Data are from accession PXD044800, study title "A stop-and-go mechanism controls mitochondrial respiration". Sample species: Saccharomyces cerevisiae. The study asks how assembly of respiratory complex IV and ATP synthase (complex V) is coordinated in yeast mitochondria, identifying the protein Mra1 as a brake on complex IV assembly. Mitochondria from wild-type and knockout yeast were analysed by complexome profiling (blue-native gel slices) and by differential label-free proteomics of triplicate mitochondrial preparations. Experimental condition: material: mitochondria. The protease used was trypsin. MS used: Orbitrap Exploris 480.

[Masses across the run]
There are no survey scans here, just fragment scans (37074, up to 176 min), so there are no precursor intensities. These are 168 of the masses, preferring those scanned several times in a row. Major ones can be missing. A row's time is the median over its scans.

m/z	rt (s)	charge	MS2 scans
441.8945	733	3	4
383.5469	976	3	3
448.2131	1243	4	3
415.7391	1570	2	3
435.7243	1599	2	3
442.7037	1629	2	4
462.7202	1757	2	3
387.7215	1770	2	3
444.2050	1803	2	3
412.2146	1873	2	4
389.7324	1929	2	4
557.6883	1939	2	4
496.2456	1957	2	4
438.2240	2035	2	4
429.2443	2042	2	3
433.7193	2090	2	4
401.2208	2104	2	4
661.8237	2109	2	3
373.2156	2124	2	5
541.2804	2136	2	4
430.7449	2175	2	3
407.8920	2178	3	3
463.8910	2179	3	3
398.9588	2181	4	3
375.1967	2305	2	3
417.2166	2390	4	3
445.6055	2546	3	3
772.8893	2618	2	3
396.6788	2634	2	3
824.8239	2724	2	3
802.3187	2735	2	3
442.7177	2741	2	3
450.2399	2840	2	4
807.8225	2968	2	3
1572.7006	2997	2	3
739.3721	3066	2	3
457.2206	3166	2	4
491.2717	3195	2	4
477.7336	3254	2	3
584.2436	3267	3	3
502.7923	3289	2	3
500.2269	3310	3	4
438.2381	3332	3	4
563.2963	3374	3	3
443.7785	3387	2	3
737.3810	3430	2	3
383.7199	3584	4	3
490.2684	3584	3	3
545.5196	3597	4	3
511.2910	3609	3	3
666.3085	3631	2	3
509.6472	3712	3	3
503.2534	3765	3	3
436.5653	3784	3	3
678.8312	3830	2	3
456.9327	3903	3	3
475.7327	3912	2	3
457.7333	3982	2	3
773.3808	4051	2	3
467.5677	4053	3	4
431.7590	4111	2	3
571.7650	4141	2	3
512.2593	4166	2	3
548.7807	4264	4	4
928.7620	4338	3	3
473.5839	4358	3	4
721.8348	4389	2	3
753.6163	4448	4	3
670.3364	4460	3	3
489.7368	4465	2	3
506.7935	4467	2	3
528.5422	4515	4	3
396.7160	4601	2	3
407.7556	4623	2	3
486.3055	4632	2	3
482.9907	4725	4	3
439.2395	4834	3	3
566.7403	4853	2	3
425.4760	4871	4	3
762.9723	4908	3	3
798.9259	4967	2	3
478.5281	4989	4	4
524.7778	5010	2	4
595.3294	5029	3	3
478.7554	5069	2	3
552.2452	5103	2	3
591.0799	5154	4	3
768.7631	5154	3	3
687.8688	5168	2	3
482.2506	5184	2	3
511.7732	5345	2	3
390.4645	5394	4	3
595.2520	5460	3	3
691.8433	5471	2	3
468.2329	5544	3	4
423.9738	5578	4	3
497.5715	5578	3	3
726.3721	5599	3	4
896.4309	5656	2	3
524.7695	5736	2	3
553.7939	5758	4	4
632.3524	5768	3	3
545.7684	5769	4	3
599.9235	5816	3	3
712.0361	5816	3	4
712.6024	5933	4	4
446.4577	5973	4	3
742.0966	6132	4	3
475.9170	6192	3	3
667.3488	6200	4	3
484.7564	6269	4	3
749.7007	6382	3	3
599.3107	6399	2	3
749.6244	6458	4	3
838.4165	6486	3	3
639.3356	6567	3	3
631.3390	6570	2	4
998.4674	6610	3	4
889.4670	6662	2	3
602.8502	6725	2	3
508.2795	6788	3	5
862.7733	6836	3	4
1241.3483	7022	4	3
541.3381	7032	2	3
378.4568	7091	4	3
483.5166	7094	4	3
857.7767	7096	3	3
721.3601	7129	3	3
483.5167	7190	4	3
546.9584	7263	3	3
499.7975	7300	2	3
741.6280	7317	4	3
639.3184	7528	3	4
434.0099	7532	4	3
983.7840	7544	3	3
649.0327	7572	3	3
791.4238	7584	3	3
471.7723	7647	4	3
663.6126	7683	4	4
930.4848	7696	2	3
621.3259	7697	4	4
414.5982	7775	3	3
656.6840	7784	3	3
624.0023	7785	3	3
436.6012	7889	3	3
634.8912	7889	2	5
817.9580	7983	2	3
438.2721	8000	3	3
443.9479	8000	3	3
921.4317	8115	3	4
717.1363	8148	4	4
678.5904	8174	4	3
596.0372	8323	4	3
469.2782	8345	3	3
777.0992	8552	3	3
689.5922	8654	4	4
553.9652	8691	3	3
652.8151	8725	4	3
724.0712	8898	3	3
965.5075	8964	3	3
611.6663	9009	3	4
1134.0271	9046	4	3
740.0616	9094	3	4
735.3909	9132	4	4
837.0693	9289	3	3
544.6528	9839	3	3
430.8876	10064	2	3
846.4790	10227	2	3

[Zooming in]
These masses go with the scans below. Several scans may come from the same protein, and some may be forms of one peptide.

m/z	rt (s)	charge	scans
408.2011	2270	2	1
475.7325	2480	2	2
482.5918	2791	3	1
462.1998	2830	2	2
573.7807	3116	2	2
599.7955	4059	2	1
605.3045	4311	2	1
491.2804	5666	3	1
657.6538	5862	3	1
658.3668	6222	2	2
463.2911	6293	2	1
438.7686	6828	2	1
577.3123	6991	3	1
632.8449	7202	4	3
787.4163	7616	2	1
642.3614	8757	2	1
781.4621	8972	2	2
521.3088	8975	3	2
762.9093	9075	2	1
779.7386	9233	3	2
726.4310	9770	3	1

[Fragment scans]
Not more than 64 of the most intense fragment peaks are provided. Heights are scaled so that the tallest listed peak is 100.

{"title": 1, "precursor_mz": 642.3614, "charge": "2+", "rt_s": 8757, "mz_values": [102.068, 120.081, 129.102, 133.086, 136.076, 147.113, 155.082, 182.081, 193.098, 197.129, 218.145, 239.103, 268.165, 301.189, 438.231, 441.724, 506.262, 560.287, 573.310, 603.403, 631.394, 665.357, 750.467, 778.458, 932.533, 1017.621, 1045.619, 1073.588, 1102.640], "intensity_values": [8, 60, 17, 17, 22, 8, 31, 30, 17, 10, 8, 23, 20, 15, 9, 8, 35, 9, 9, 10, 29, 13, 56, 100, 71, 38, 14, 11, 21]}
Top hit: RLFTLFPGLGY, 99%
Protein: Mitochondrial GTP/GDP carrier protein 1 (GGC1, P38988)
Peak labels: 778.46 -> b(6), 932.53 -> b(8), 120.08 -> imm. F, 750.47 -> a(6), 1017.62 -> a(9), 506.26 -> y(5), 155.08 -> int PG, 182.08 -> y(1), 631.39 -> b(5), 239.10 -> y(2), 136.08 -> imm. Y, 1102.64 -> b(10), 268.17 -> int PGL, 1045.62 -> b(9)

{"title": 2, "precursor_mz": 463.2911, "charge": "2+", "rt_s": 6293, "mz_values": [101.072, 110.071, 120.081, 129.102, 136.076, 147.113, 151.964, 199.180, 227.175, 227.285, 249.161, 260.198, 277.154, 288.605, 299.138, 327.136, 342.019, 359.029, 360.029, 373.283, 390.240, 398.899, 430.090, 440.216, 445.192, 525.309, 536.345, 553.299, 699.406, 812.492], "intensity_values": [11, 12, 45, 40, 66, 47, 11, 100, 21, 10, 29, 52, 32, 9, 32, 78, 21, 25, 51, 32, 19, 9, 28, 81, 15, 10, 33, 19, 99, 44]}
Top hit: ILYYILK, 70%; LLYYLLK, 30%
Protein: Mitochondrial COX1 translation regulator PET309 (PET309, P32522) (or a close relative)
Peak labels under the best match: 199.18 -> a(2), 699.41 -> y(5), 440.22 -> int LYY, 327.14 -> int YY, 136.08 -> imm. Y, 260.20 -> y(2), 147.11 -> y(1), 812.49 -> y(6), 129.10 -> y(1)-H2O, 536.35 -> y(4), 299.14 -> int YY-CO, 277.15 -> int LY, 373.28 -> y(3), 249.16 -> int LY-CO, 227.18 -> b(2), 390.24 -> b(3), 553.30 -> b(4), 525.31 -> a(4)

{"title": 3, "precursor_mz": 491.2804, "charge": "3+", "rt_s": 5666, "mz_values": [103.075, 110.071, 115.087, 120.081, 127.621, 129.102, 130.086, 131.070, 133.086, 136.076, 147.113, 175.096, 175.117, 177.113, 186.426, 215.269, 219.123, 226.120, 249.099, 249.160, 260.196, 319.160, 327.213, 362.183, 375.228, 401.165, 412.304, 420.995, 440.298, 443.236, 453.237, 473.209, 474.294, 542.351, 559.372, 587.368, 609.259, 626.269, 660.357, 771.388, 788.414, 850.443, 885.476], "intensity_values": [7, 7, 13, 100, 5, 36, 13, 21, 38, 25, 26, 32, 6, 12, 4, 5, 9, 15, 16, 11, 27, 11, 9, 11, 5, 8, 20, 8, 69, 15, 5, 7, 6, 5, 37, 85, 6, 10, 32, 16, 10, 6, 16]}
Top hit: RVAIFPQGEVDIK, 99%
Protein: Altered inheritance of mitochondria protein 36, mitochondrial (AIM36, Q03798)
Peak labels: 120.08 -> b(2)-NH3^2, 587.37 -> b(5), 440.30 -> b(4), 559.37 -> a(5), 129.10 -> y(1)-H2O, 660.36 -> y(6), 260.20 -> y(2), 147.11 -> y(1), 412.30 -> a(4), 885.48 -> y(8), 771.39 -> y(7)-NH3, 226.12 -> int PQ, 443.24 -> y(8)^2, 130.09 -> y(1)-NH3, 788.41 -> y(7), 327.21 -> b(3), 401.17 -> int GEVD, 474.29 -> y(4), 375.23 -> y(3)

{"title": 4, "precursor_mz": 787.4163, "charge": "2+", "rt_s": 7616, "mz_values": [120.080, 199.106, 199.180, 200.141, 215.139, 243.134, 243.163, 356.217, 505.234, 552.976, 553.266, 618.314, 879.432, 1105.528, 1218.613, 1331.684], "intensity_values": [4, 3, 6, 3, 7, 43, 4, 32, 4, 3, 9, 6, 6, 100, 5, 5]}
Top hit: LELIPENFIGEGSR, 90%
Protein: Large ribosomal subunit protein mL50 (MRPL13, Q02204)
Peak labels: 1105.53 -> y(10), 243.13 -> b(2), 356.22 -> b(3), 553.27 -> y(10)^2, 215.14 -> a(2), 879.43 -> y(8), 618.31 -> y(6), 1218.61 -> y(11), 1331.68 -> y(12), 505.23 -> y(5), 120.08 -> imm. F

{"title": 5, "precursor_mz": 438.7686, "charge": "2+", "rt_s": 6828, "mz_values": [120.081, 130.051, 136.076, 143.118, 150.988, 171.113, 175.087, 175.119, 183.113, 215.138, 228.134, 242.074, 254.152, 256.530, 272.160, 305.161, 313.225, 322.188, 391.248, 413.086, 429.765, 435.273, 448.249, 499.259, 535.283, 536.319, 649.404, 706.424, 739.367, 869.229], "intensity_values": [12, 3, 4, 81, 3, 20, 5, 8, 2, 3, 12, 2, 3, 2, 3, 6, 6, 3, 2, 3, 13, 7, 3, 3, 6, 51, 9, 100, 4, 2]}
Top hit: GLGITLFR, 99%
Protein: Mitochondrial ornithine transporter 1 (ORT1, Q12375)
Peak labels: 706.42 -> y(6), 143.12 -> a(2), 536.32 -> y(4), 171.11 -> b(2), 429.77 -> p-H2O^2, 228.13 -> b(3), 120.08 -> imm. F, 649.40 -> y(5), 175.12 -> y(1), 435.27 -> y(3), 305.16 -> y(2)-NH3, 322.19 -> y(2), 272.16 -> int GIT, 254.15 -> int GIT-H2O, 215.14 -> int IT

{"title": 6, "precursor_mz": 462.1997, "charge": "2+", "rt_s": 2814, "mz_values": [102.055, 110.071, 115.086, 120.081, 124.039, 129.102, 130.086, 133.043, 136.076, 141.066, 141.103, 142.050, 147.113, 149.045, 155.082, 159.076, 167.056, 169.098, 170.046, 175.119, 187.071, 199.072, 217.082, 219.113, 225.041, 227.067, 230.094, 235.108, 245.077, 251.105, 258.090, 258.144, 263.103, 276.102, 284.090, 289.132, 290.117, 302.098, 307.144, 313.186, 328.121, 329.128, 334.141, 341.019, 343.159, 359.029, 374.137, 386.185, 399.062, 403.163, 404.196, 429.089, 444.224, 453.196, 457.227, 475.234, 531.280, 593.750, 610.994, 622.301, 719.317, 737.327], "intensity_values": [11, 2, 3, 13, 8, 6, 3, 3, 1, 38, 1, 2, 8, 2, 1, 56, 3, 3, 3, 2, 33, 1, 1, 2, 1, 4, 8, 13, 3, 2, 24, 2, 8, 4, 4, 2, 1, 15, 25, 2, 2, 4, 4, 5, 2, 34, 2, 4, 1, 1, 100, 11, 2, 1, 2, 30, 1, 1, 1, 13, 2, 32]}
Top hit: GEDFAPC[+57.0215]K, 99%
Protein: Cytochrome c oxidase subunit 12, mitochondrial (COX12, Q01519)
Peak labels: 404.20 -> y(3), 159.08 -> a(2), 187.07 -> b(2), 737.33 -> y(6), 475.23 -> y(4), 307.14 -> y(2), 258.09 -> int PC[+57.0215], 302.10 -> b(3), 120.08 -> imm. F, 235.11 -> int DF-CO, 622.30 -> y(5), 102.06 -> imm. E, 230.09 -> int PC[+57.0215]-CO, 263.10 -> int DF, 147.11 -> y(1), 129.10 -> y(1)-H2O, 334.14 -> int DFA, 329.13 -> int APC[+57.0215], 227.07 -> int ED-H2O, 284.09 -> b(3)-H2O, 386.19 -> y(3)-H2O, 133.04 -> imm. C(cam), 130.09 -> y(1)-NH3, 169.10 -> int AP, 245.08 -> int ED, 719.32 -> y(6)-H2O, 289.13 -> y(2)-H2O, 219.11 -> int FA, 141.10 -> int AP-CO, 453.20 -> p-H2O^2, 217.08 -> int ED-CO, 290.12 -> y(2)-NH3

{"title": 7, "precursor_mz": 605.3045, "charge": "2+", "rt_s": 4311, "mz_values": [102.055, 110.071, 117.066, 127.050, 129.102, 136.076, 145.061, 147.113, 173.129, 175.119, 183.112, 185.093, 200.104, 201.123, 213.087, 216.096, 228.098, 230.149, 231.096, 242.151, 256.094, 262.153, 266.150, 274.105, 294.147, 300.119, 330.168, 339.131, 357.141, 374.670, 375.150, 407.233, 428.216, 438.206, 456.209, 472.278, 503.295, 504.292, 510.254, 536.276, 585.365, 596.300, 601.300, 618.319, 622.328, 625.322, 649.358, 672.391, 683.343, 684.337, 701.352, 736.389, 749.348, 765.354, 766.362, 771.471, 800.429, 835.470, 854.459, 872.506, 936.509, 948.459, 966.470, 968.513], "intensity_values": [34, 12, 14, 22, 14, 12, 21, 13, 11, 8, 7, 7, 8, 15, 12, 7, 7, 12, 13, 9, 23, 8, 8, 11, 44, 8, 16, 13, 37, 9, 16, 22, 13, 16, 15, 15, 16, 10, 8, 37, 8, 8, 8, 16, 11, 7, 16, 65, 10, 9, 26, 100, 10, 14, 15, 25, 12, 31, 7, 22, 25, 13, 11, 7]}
Top hit: GSETVSIEIM[+15.9949]K, 99%
Protein: Mitochondrial RNA-splicing protein MRS4 (MRS4, P23500)
Peak labels: 736.39 -> y(6), 672.39 -> y(6)-CH4SO, 294.15 -> y(2), 357.14 -> b(4)-H2O, 536.28 -> y(4), 102.06 -> imm. E, 835.47 -> y(7), 936.51 -> y(8), 256.09 -> b(3)-H2O, 407.23 -> y(3), 872.51 -> y(8)-CH4SO, 127.05 -> b(2)-H2O, 145.06 -> b(2), 330.17 -> int ETV, 649.36 -> y(5), 375.15 -> b(4), 201.12 -> int TV, 456.21 -> b(5)-H2O, 472.28 -> y(4)-CH4SO, 117.07 -> a(2), 129.10 -> y(1)-H2O, 147.11 -> y(1), 231.10 -> int ET, 230.15 -> y(2)-CH4SO, 213.09 -> int ET-H2O, 173.13 -> int TV-CO, 274.11 -> b(3), 585.37 -> y(5)-CH4SO, 596.30 -> p-H2O^2, 183.11 -> int TV-H2O

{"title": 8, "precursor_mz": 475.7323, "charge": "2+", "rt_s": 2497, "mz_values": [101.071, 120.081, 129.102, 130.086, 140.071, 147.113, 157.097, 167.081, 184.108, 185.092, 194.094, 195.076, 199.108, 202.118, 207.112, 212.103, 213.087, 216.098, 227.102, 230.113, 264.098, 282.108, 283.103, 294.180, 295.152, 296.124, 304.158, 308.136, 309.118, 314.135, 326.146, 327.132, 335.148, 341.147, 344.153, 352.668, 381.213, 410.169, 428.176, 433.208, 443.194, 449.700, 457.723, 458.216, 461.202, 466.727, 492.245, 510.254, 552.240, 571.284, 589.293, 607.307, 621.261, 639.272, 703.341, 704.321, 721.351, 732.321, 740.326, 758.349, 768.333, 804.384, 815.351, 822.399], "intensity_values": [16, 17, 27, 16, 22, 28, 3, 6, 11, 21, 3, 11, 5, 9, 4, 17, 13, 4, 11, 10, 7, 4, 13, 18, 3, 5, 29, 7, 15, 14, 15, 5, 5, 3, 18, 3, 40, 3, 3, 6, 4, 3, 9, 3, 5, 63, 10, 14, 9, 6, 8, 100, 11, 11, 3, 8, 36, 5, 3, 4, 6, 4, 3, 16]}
Top hit: QTNPESFK, 99%
Protein: Mitochondrial GTP/GDP carrier protein 1 (GGC1, P38988)
Peak labels: 607.31 -> y(5), 466.73 -> p-H2O^2, 381.21 -> y(3), 721.35 -> y(6), 304.16 -> y(5)^2, 147.11 -> y(1), 129.10 -> y(1)-H2O, 344.15 -> b(3), 294.18 -> y(2), 120.08 -> imm. F, 212.10 -> b(2)-H2O, 822.40 -> y(7), 130.09 -> y(1)-NH3, 101.07 -> a(1), 326.15 -> b(3)-H2O, 314.14 -> int PES, 510.25 -> y(4), 213.09 -> b(2)-NH3, 639.27 -> b(6)-H2O, 227.10 -> int PE, 230.11 -> b(2), 492.25 -> y(4)-H2O, 202.12 -> a(2), 552.24 -> b(5)-H2O, 589.29 -> y(5)-H2O, 704.32 -> y(6)-NH3, 296.12 -> int PES-H2O, 199.11 -> int PE-CO, 327.13 -> b(3)-NH3, 461.20 -> int PESF, 216.10 -> int TN, 804.38 -> y(7)-H2O, 703.34 -> y(6)-H2O, 352.67 -> y(6)-NH3^2, 295.15 -> y(5)-H2O^2, 341.15 -> int NPE, 428.18 -> int NPES

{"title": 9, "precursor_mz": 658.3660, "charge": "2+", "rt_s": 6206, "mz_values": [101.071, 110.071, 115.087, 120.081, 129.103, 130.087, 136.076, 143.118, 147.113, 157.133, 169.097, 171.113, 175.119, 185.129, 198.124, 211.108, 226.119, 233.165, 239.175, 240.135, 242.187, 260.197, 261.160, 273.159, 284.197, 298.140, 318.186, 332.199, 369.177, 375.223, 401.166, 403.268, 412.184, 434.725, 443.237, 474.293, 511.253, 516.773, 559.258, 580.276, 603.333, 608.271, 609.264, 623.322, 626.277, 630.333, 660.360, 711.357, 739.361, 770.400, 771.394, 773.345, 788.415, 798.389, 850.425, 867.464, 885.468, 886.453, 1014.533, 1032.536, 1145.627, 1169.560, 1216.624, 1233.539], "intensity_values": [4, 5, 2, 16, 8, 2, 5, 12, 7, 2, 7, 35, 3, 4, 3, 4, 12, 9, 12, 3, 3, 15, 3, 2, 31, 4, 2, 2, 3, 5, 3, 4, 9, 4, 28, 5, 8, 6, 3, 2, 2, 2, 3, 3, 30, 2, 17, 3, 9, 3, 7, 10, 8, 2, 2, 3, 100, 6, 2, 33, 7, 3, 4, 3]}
Relative to scan 3, this peptide measures about 156.10 Da lighter. The peaks in common include that scan's y(1), y(2), y(3), y(4), y(6), y(7), y(8) and y(8)^2. Moved by the same mass: that scan's b(3) to 171.11 (b(2) here), b(4) to 284.20 (b(3) here).
Top hit: VAIFPQGEVDIK, 99%
Protein: Altered inheritance of mitochondria protein 36, mitochondrial (AIM36, Q03798)
Peak labels: 885.47 -> y(8), 171.11 -> b(2), 1032.54 -> y(9), 284.20 -> b(3), 626.28 -> int PQGEVD, 443.24 -> y(8)^2, 660.36 -> y(6), 120.08 -> imm. F, 260.20 -> y(2), 226.12 -> int PQ, 143.12 -> a(2), 233.17 -> int IF-CO, 412.18 -> int PQGE, 511.25 -> int PQGEV, 788.42 -> y(7), 129.10 -> y(1)-H2O, 1145.63 -> y(10), 147.11 -> y(1), 771.39 -> y(7)-NH3, 516.77 -> y(9)^2, 375.22 -> y(3), 474.29 -> y(4), 101.07 -> imm. Q, 185.13 -> int AI, 434.73 -> y(8)-NH3^2, 198.12 -> int PQ-CO, 867.46 -> y(8)-H2O, 242.19 -> y(2)-H2O, 401.17 -> int GEVD, 261.16 -> int IF, 770.40 -> y(7)-H2O, 130.09 -> y(1)-NH3, 603.33 -> y(5), 1014.53 -> y(9)-H2O, 157.13 -> int AI-CO, 332.20 -> int AIF

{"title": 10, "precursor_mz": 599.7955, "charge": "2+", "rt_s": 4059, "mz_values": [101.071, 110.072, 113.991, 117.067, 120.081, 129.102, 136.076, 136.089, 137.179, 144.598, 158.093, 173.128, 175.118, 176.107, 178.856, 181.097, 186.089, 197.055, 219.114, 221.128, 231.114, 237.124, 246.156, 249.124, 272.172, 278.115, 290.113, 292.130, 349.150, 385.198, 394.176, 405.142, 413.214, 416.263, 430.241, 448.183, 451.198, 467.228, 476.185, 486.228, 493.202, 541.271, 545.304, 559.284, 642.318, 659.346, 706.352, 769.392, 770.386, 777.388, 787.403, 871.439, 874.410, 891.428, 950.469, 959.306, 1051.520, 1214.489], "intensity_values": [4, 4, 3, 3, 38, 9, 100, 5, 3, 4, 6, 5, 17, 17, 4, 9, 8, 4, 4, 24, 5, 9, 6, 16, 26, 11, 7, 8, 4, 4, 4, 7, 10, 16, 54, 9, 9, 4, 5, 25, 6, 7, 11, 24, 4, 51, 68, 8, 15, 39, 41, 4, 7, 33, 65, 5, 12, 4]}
Top hit: FTYQNEGIAR, 99%
Protein: Mitochondrial ornithine transporter 1 (ORT1, Q12375)
Peak labels: 136.08 -> imm. Y, 950.47 -> y(8), 659.35 -> y(6), 787.40 -> y(7), 120.08 -> imm. F, 221.13 -> a(2), 175.12 -> y(1), 416.26 -> y(4), 249.12 -> b(2), 770.39 -> y(7)-NH3, 1051.52 -> y(9), 545.30 -> y(5), 292.13 -> int YQ, 769.39 -> y(7)-H2O, 246.16 -> y(2), 158.09 -> y(1)-NH3, 231.11 -> b(2)-H2O, 385.20 -> y(7)-H2O^2, 467.23 -> y(8)-NH3^2, 642.32 -> y(6)-NH3, 394.18 -> b(3)-H2O, 101.07 -> imm. Q

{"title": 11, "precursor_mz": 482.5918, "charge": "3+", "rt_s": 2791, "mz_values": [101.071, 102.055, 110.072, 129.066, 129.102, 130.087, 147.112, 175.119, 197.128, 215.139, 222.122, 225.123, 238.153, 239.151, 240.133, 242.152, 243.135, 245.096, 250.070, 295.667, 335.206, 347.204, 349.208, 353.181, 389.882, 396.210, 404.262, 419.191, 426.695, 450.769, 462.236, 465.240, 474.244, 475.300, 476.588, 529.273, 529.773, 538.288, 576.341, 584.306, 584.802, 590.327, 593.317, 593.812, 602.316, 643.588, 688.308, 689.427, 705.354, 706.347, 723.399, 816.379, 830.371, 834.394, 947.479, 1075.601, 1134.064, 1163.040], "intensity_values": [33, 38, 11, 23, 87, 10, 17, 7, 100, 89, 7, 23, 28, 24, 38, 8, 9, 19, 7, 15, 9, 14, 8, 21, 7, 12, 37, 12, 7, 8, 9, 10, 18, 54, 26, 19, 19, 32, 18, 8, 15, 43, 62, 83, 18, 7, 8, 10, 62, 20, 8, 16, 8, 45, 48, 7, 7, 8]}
Top hit: EIQKLEDDATRK, 99%
Protein: Large ribosomal subunit protein mL50 (MRPL13, Q02204)
Peak labels: 215.14 -> a(2), 129.10 -> y(1)-H2O, 593.81 -> y(10)-NH3^2, 593.32 -> y(10)-H2O^2, 705.35 -> y(6), 475.30 -> y(4), 947.48 -> y(8), 834.39 -> y(7), 590.33 -> y(5), 102.06 -> a(1), 404.26 -> y(3), 101.07 -> imm. Q, 538.29 -> y(9)^2, 238.15 -> y(4)^2, 476.59 -> p-H2O^3, 225.12 -> b(2)-H2O, 353.18 -> y(6)^2, 529.77 -> y(9)-NH3^2, 602.32 -> y(10)^2, 474.24 -> y(8)^2, 147.11 -> y(1), 816.38 -> y(7)-H2O, 295.67 -> y(5)^2, 465.24 -> y(8)-H2O^2, 130.09 -> y(1)-NH3, 243.14 -> b(2), 242.15 -> int IQ, 723.40 -> b(6)-H2O

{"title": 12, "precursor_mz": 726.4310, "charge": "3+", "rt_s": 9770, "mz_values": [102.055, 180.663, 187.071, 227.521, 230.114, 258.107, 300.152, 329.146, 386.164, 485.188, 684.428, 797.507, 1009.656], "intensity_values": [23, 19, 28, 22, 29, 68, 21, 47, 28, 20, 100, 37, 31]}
Top hit: [+27.9949]-SAAAGSLIGIGEIVLLPLDVLK, 40%
Protein: Mitochondrial GTP/GDP carrier protein 1 (GGC1, P38988), if the peptide is right
Peak labels: 684.43 -> y(6), 258.11 -> b(3), 329.15 -> b(4), 797.51 -> y(7), 1009.66 -> y(9), 230.11 -> a(3), 187.07 -> b(2), 386.16 -> b(5), 102.06 -> imm. E, 300.15 -> int IGE

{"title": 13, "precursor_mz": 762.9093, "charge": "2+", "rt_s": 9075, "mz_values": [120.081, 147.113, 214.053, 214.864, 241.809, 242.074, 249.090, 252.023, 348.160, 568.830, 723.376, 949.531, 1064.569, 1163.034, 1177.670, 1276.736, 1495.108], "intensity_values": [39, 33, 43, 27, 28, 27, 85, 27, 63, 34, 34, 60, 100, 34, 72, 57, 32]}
Top hit: TM[+15.9949]VIDLINSIFSR, 90%
Protein: Mitochondrial COX1 translation regulator PET309 (PET309, P32522)
Peak labels: 1064.57 -> y(9), 249.09 -> b(2), 1177.67 -> y(10), 348.16 -> b(3), 949.53 -> y(8), 1276.74 -> y(11), 120.08 -> imm. F, 723.38 -> y(6)

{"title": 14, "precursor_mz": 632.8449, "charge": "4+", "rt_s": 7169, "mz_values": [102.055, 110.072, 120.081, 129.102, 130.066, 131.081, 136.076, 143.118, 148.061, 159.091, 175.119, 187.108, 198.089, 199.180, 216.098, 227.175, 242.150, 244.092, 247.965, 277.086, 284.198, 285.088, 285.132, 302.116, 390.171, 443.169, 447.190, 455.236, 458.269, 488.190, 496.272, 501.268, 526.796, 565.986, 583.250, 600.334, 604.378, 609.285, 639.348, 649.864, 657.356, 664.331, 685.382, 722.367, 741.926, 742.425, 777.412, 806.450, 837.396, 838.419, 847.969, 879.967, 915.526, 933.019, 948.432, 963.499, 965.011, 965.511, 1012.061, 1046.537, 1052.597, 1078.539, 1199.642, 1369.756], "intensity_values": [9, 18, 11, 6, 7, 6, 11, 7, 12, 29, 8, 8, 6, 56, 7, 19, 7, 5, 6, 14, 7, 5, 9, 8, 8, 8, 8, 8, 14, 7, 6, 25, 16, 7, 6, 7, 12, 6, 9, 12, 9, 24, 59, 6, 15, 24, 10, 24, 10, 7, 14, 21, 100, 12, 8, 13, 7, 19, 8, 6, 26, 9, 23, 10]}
Top hit: LLGSASAGIM[+15.9949]EIAVFHPVDTISKR, 99%
Protein: Mitochondrial GTP/GDP carrier protein 1 (GGC1, P38988)
Peak labels: 915.53 -> y(8), 685.38 -> y(12)^2, 199.18 -> a(2), 1052.60 -> y(9), 806.45 -> y(14)^2, 742.43 -> y(13)^2 M+1, 1199.64 -> y(10), 879.97 -> y(15)^2, 227.18 -> b(2), 110.07 -> imm. H, 526.80 -> y(9)^2, 741.93 -> y(13)^2, 458.27 -> y(8)^2, 277.09 -> int M[+15.9949]E, 847.97 -> y(15)-CH4SO^2, 649.86 -> y(11)^2, 933.02 -> y(17)-CH4SO^2, 604.38 -> y(5), 120.08 -> imm. F, 1369.76 -> y(12), 657.36 -> b(8), 639.35 -> b(8)-H2O, 102.06 -> imm. E, 175.12 -> y(1), 447.19 -> int GIM[+15.9949]E, 390.17 -> int IM[+15.9949]E, 600.33 -> b(7), 284.20 -> b(3), 216.10 -> int GSA, 242.15 -> int AGI, 965.01 -> y(17)^2, 198.09 -> int GSA-H2O

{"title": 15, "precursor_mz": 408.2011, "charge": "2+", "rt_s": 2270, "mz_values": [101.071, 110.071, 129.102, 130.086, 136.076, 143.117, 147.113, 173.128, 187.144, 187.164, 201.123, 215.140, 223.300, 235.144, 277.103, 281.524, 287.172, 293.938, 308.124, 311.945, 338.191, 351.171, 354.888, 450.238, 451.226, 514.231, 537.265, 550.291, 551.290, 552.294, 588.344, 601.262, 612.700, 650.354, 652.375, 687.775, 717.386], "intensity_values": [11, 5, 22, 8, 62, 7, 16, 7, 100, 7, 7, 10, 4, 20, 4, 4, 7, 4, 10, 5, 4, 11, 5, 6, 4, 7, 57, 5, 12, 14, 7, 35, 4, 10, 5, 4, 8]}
Top hit: TLSYGM[+15.9949]K, 95%
Protein: Mitochondrial COX1 translation regulator PET309 (PET309, P32522)
Peak labels: 187.14 -> a(2), 136.08 -> imm. Y, 537.27 -> y(5)-CH4SO, 601.26 -> y(5), 129.10 -> y(1)-H2O, 147.11 -> y(1), 351.17 -> y(3), 215.14 -> b(2), 308.12 -> int SYG, 650.35 -> y(6)-CH4SO, 130.09 -> y(1)-NH3, 287.17 -> y(3)-CH4SO, 514.23 -> y(4), 173.13 -> int LS-CO, 201.12 -> int LS, 450.24 -> y(4)-CH4SO

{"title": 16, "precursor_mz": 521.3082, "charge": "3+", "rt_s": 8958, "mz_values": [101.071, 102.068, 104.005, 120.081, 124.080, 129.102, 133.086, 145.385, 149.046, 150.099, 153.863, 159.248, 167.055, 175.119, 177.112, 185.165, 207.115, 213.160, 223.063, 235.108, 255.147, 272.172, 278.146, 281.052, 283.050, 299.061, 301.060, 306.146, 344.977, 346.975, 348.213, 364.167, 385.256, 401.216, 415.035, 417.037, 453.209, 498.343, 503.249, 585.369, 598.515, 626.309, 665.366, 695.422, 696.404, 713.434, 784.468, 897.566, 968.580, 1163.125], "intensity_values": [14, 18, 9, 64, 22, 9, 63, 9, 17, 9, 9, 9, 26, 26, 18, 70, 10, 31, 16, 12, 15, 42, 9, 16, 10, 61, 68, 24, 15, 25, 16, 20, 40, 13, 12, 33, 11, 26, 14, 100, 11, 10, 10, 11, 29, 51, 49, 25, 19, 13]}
Top hit: LVFSFALAQSLIPR, 99%
Protein: Mitochondrial GTP/GDP carrier protein 1 (GGC1, P38988)
Peak labels: 585.37 -> y(5), 185.17 -> a(2), 120.08 -> imm. F, 713.43 -> y(6), 784.47 -> y(7), 272.17 -> y(2), 385.26 -> y(3), 213.16 -> b(2), 696.40 -> y(6)-NH3, 175.12 -> y(1), 498.34 -> y(4), 306.15 -> int SFA, 348.21 -> y(6)-H2O^2, 255.15 -> y(2)-NH3, 101.07 -> imm. Q, 235.11 -> int FS, 695.42 -> y(6)-H2O, 207.12 -> int FS-CO, 665.37 -> b(6)

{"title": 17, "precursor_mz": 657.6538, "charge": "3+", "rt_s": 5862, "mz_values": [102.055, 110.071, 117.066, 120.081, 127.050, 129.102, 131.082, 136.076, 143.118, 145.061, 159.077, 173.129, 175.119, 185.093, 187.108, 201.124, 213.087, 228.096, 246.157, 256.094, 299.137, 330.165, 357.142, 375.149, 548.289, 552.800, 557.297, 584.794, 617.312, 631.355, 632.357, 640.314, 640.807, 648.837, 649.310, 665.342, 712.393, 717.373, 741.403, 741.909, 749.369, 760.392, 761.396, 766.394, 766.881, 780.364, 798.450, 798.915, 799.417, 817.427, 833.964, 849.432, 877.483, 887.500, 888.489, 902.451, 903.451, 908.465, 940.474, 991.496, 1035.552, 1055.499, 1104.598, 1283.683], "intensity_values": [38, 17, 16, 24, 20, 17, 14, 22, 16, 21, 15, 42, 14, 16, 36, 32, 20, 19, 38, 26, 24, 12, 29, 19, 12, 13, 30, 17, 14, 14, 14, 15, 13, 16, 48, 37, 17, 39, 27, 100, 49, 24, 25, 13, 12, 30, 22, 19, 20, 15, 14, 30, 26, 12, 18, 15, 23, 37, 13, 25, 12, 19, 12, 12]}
Compared with scan 7, this peptide measures about 761.35 Da heavier. Shared peaks include scan 7's b(2) and b(4). Moved by the same mass: that scan's y(1) to 908.47 (y(8) here), y(2) to 1055.50 (y(9) here).
Top hit: GSETVSIEIM[+15.9949]KDANTFGR, 99%
Protein: Mitochondrial RNA-splicing protein MRS4 (MRS4, P23500)
Peak labels: 749.37 -> y(13)^2, 649.31 -> y(11)^2, 717.37 -> y(13)-CH4SO^2, 102.06 -> imm. E, 908.47 -> y(8), 665.34 -> y(6), 849.43 -> y(15)^2, 780.36 -> y(7), 357.14 -> b(4)-H2O, 256.09 -> b(3)-H2O, 991.50 -> y(9)-CH4SO, 120.08 -> imm. F, 145.06 -> b(2), 799.42 -> y(14)^2 M+1, 127.05 -> b(2)-H2O, 1055.50 -> y(9), 798.92 -> y(14)^2, 375.15 -> b(4), 584.79 -> y(10)^2, 117.07 -> a(2), 817.43 -> y(15)-CH4SO^2, 640.31 -> y(11)-H2O^2, 175.12 -> y(1), 617.31 -> y(11)-CH4SO^2, 640.81 -> y(11)-NH3^2, 330.17 -> int ETV

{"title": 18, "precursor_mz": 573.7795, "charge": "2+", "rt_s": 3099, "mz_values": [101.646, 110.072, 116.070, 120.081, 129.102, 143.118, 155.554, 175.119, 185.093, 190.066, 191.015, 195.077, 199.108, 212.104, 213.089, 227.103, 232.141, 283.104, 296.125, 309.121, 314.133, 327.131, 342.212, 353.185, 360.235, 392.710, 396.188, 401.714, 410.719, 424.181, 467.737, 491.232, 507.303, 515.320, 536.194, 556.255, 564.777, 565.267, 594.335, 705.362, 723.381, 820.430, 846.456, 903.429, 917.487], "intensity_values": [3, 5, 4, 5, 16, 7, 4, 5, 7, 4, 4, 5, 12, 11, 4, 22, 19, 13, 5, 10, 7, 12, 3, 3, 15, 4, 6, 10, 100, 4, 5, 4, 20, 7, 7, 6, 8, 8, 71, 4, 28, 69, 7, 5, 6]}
Top hit: [-17.0265]-QTNPESFKGR, 99%
Protein: Mitochondrial GTP/GDP carrier protein 1 (GGC1, P38988)
Peak labels: 410.72 -> y(7)^2, 594.34 -> y(5), 820.43 -> y(7), 723.38 -> y(6), 227.10 -> int PE, 507.30 -> y(4), 232.14 -> y(2), 360.24 -> y(3), 327.13 -> b(3), 199.11 -> int PE-CO, 212.10 -> int NP, 309.12 -> b(3)-H2O, 401.71 -> y(7)-H2O^2, 565.27 -> p-NH3^2, 564.78 -> p-H2O^2, 536.19 -> b(5)-NH3, 185.09 -> a(2), 314.13 -> int PES, 396.19 -> a(4), 296.13 -> int PES-H2O, 467.74 -> y(8)^2, 175.12 -> y(1), 120.08 -> imm. F, 195.08 -> b(2)-H2O, 213.09 -> b(2), 705.36 -> y(6)-H2O, 424.18 -> b(4), 353.19 -> y(6)-H2O^2

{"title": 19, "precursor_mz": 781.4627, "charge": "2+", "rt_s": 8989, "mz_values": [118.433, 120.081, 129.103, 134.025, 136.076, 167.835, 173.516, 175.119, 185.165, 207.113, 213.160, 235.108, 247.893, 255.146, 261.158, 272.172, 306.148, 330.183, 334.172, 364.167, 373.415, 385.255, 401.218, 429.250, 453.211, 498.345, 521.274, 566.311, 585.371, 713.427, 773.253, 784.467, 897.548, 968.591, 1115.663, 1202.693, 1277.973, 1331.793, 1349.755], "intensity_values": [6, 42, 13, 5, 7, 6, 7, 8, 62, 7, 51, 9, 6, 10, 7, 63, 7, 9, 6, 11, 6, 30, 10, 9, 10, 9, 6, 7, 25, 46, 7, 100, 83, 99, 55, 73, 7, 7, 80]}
Same neutral mass as scan 16, at another charge. The peaks in common include that scan's b(2), y(1), y(2), y(3), y(4), y(5), y(6) and y(7).
Top hit: LVFSFALAQSLIPR, 90%
Protein: Mitochondrial GTP/GDP carrier protein 1 (GGC1, P38988)
Peak labels: 784.47 -> y(7), 968.59 -> y(9), 897.55 -> y(8), 1349.76 -> y(12), 1202.69 -> y(11), 272.17 -> y(2), 185.17 -> a(2), 1115.66 -> y(10), 213.16 -> b(2), 713.43 -> y(6), 120.08 -> imm. F, 385.26 -> y(3), 585.37 -> y(5), 255.15 -> y(2)-NH3, 453.21 -> int FSFA, 429.25 -> b(4)-H2O, 235.11 -> int FS, 498.35 -> y(4), 175.12 -> y(1), 207.11 -> int FS-CO

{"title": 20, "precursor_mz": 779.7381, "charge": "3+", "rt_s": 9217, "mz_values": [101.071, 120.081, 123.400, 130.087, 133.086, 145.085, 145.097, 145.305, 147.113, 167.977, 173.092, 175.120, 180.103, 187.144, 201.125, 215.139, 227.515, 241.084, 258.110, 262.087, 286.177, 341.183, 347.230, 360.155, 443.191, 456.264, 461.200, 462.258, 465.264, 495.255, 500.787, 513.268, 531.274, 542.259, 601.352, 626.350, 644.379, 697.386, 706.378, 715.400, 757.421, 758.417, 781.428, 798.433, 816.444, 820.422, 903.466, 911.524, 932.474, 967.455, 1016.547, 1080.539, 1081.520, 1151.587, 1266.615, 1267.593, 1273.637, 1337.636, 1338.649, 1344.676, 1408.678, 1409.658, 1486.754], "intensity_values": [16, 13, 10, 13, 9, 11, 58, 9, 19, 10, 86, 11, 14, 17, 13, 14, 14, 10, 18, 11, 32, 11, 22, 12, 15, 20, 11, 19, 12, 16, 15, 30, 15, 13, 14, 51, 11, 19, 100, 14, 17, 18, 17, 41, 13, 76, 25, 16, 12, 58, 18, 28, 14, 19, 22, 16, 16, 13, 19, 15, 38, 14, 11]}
Top hit: TALSGTIATIAADALM[+15.9949]NPFDTVK, 99%
Protein: Mitochondrial RNA-splicing protein MRS4 (MRS4, P23500)
Peak labels: 706.38 -> y(6), 173.09 -> b(2), 820.42 -> y(7), 145.10 -> a(2), 967.46 -> y(8), 626.35 -> b(7)-H2O, 798.43 -> b(9)-H2O, 1408.68 -> y(13), 286.18 -> b(3), 513.27 -> b(6)-H2O, 1080.54 -> y(9), 347.23 -> y(3), 1266.62 -> y(11), 1338.65 -> y(12) M+1, 462.26 -> y(4), 697.39 -> b(8)-H2O, 1151.59 -> y(10), 147.11 -> y(1), 258.11 -> int AAD, 1016.55 -> y(9)-CH4SO, 187.14 -> int TI-CO, 1273.64 -> y(12)-CH4SO, 911.52 -> b(10)-H2O, 1344.68 -> y(13)-CH4SO, 531.27 -> b(6), 715.40 -> b(8), 215.14 -> int TI, 130.09 -> y(1)-NH3, 1337.64 -> y(12), 201.13 -> int LS, 816.44 -> b(9), 120.08 -> imm. F, 360.16 -> int PFD, 262.09 -> int M[+15.9949]N

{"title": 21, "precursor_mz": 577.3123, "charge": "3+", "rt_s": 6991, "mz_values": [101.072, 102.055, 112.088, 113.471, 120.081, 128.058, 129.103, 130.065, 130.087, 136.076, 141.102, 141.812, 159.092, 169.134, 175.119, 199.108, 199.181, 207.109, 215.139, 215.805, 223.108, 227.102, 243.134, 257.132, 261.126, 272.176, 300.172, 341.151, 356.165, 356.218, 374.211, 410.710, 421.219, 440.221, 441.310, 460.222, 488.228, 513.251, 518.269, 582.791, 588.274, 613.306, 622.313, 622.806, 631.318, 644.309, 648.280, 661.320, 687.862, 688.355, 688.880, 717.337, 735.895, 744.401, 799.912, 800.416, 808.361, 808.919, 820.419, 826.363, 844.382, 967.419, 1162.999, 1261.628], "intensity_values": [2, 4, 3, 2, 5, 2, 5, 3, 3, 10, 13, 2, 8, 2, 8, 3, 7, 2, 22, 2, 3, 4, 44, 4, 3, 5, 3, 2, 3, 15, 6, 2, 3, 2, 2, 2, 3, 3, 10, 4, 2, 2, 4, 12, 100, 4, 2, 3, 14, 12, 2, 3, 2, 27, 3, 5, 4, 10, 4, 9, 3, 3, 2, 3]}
Compared with scan 4, this peptide measures about 156.10 Da heavier. Shared peaks include that scan's b(2) and b(3). Moved by the same mass, divided by the ion's charge: scan 4's y(10) to 1261.63 (y(11) here), y(10)^2 to 631.32 (y(11)^2 here).
Top hit: LELIPENFIGEGSRR, 99%
Protein: Large ribosomal subunit protein mL50 (MRPL13, Q02204)
Peak labels: 631.32 -> y(11)^2, 243.13 -> b(2), 744.40 -> y(13)^2, 215.14 -> a(2), 356.22 -> b(3), 687.86 -> y(12)^2, 622.81 -> y(11)-NH3^2, 808.92 -> y(14)^2, 518.27 -> y(9)^2, 175.12 -> y(1), 120.08 -> imm. F, 800.42 -> y(14)-NH3^2, 582.79 -> y(10)^2, 102.06 -> imm. E, 622.31 -> y(11)-H2O^2, 227.10 -> int PE, 644.31 -> y(6)-NH3, 1261.63 -> y(11), 799.91 -> y(14)-H2O^2, 199.11 -> int PE-CO, 112.09 -> imm. R-NH3, 735.90 -> y(13)-NH3^2

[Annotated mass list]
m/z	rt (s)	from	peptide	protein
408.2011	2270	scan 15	TLSYGM[+15.9949]K	PET309
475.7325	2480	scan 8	QTNPESFK	GGC1
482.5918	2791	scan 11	EIQKLEDDATRK	MRPL13
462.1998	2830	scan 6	GEDFAPC[+57.0215]K	COX12
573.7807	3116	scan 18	[-17.0265]-QTNPESFKGR	GGC1
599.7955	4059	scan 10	FTYQNEGIAR	ORT1
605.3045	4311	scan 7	GSETVSIEIM[+15.9949]K	MRS4
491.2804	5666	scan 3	RVAIFPQGEVDIK	AIM36
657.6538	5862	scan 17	GSETVSIEIM[+15.9949]KDANTFGR	MRS4
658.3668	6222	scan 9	VAIFPQGEVDIK	AIM36
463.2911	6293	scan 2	ILYYILK (I or L uncertain)	PET309 (or a close relative)
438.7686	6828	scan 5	GLGITLFR	ORT1
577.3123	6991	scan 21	LELIPENFIGEGSRR	MRPL13
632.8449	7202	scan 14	LLGSASAGIM[+15.9949]EIAVFHPVDTISKR	GGC1
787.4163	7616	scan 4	LELIPENFIGEGSR	MRPL13
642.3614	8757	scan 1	RLFTLFPGLGY	GGC1
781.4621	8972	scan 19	LVFSFALAQSLIPR	GGC1
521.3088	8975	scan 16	LVFSFALAQSLIPR	GGC1
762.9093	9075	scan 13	TM[+15.9949]VIDLINSIFSR	PET309
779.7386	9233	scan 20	TALSGTIATIAADALM[+15.9949]NPFDTVK	MRS4
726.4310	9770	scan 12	[+27.9949]-SAAAGSLIGIGEIVLLPLDVLK (only a guess)	GGC1, if the peptide is right

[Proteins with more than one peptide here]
- Scans 1, 8, 14, 16, 18 and 19: 5 peptides of Mitochondrial GTP/GDP carrier protein 1 (GGC1, P38988). These scans cover residues 14-37, 67-77, 147-156 and 280-293 of its 300 residues. Scan 12 may belong here too.
- Scans 2, 13 and 15: 3 peptides of Mitochondrial COX1 translation regulator PET309 (PET309, P32522). These scans cover residues 161-173, 634-640 and 826-832 of its 965 residues. 1 of the peptides could also come from a close relative.
- Scans 3 and 9: 2 peptides of Altered inheritance of mitochondria protein 36, mitochondrial (AIM36, Q03798). These scans cover residues 106-118 of its 255 residues.
- Scans 4, 11 and 21: 3 peptides of Large ribosomal subunit protein mL50 (MRPL13, Q02204). These scans cover residues 84-98 and 245-256 of its 264 residues.
- Scans 5 and 10: 2 peptides of Mitochondrial ornithine transporter 1 (ORT1, Q12375). These scans cover residues 58-67 and 267-274 of its 292 residues.
- Scans 7, 17 and 20: 3 peptides of Mitochondrial RNA-splicing protein MRS4 (MRS4, P23500). These scans cover residues 123-145 and 241-258 of its 304 residues.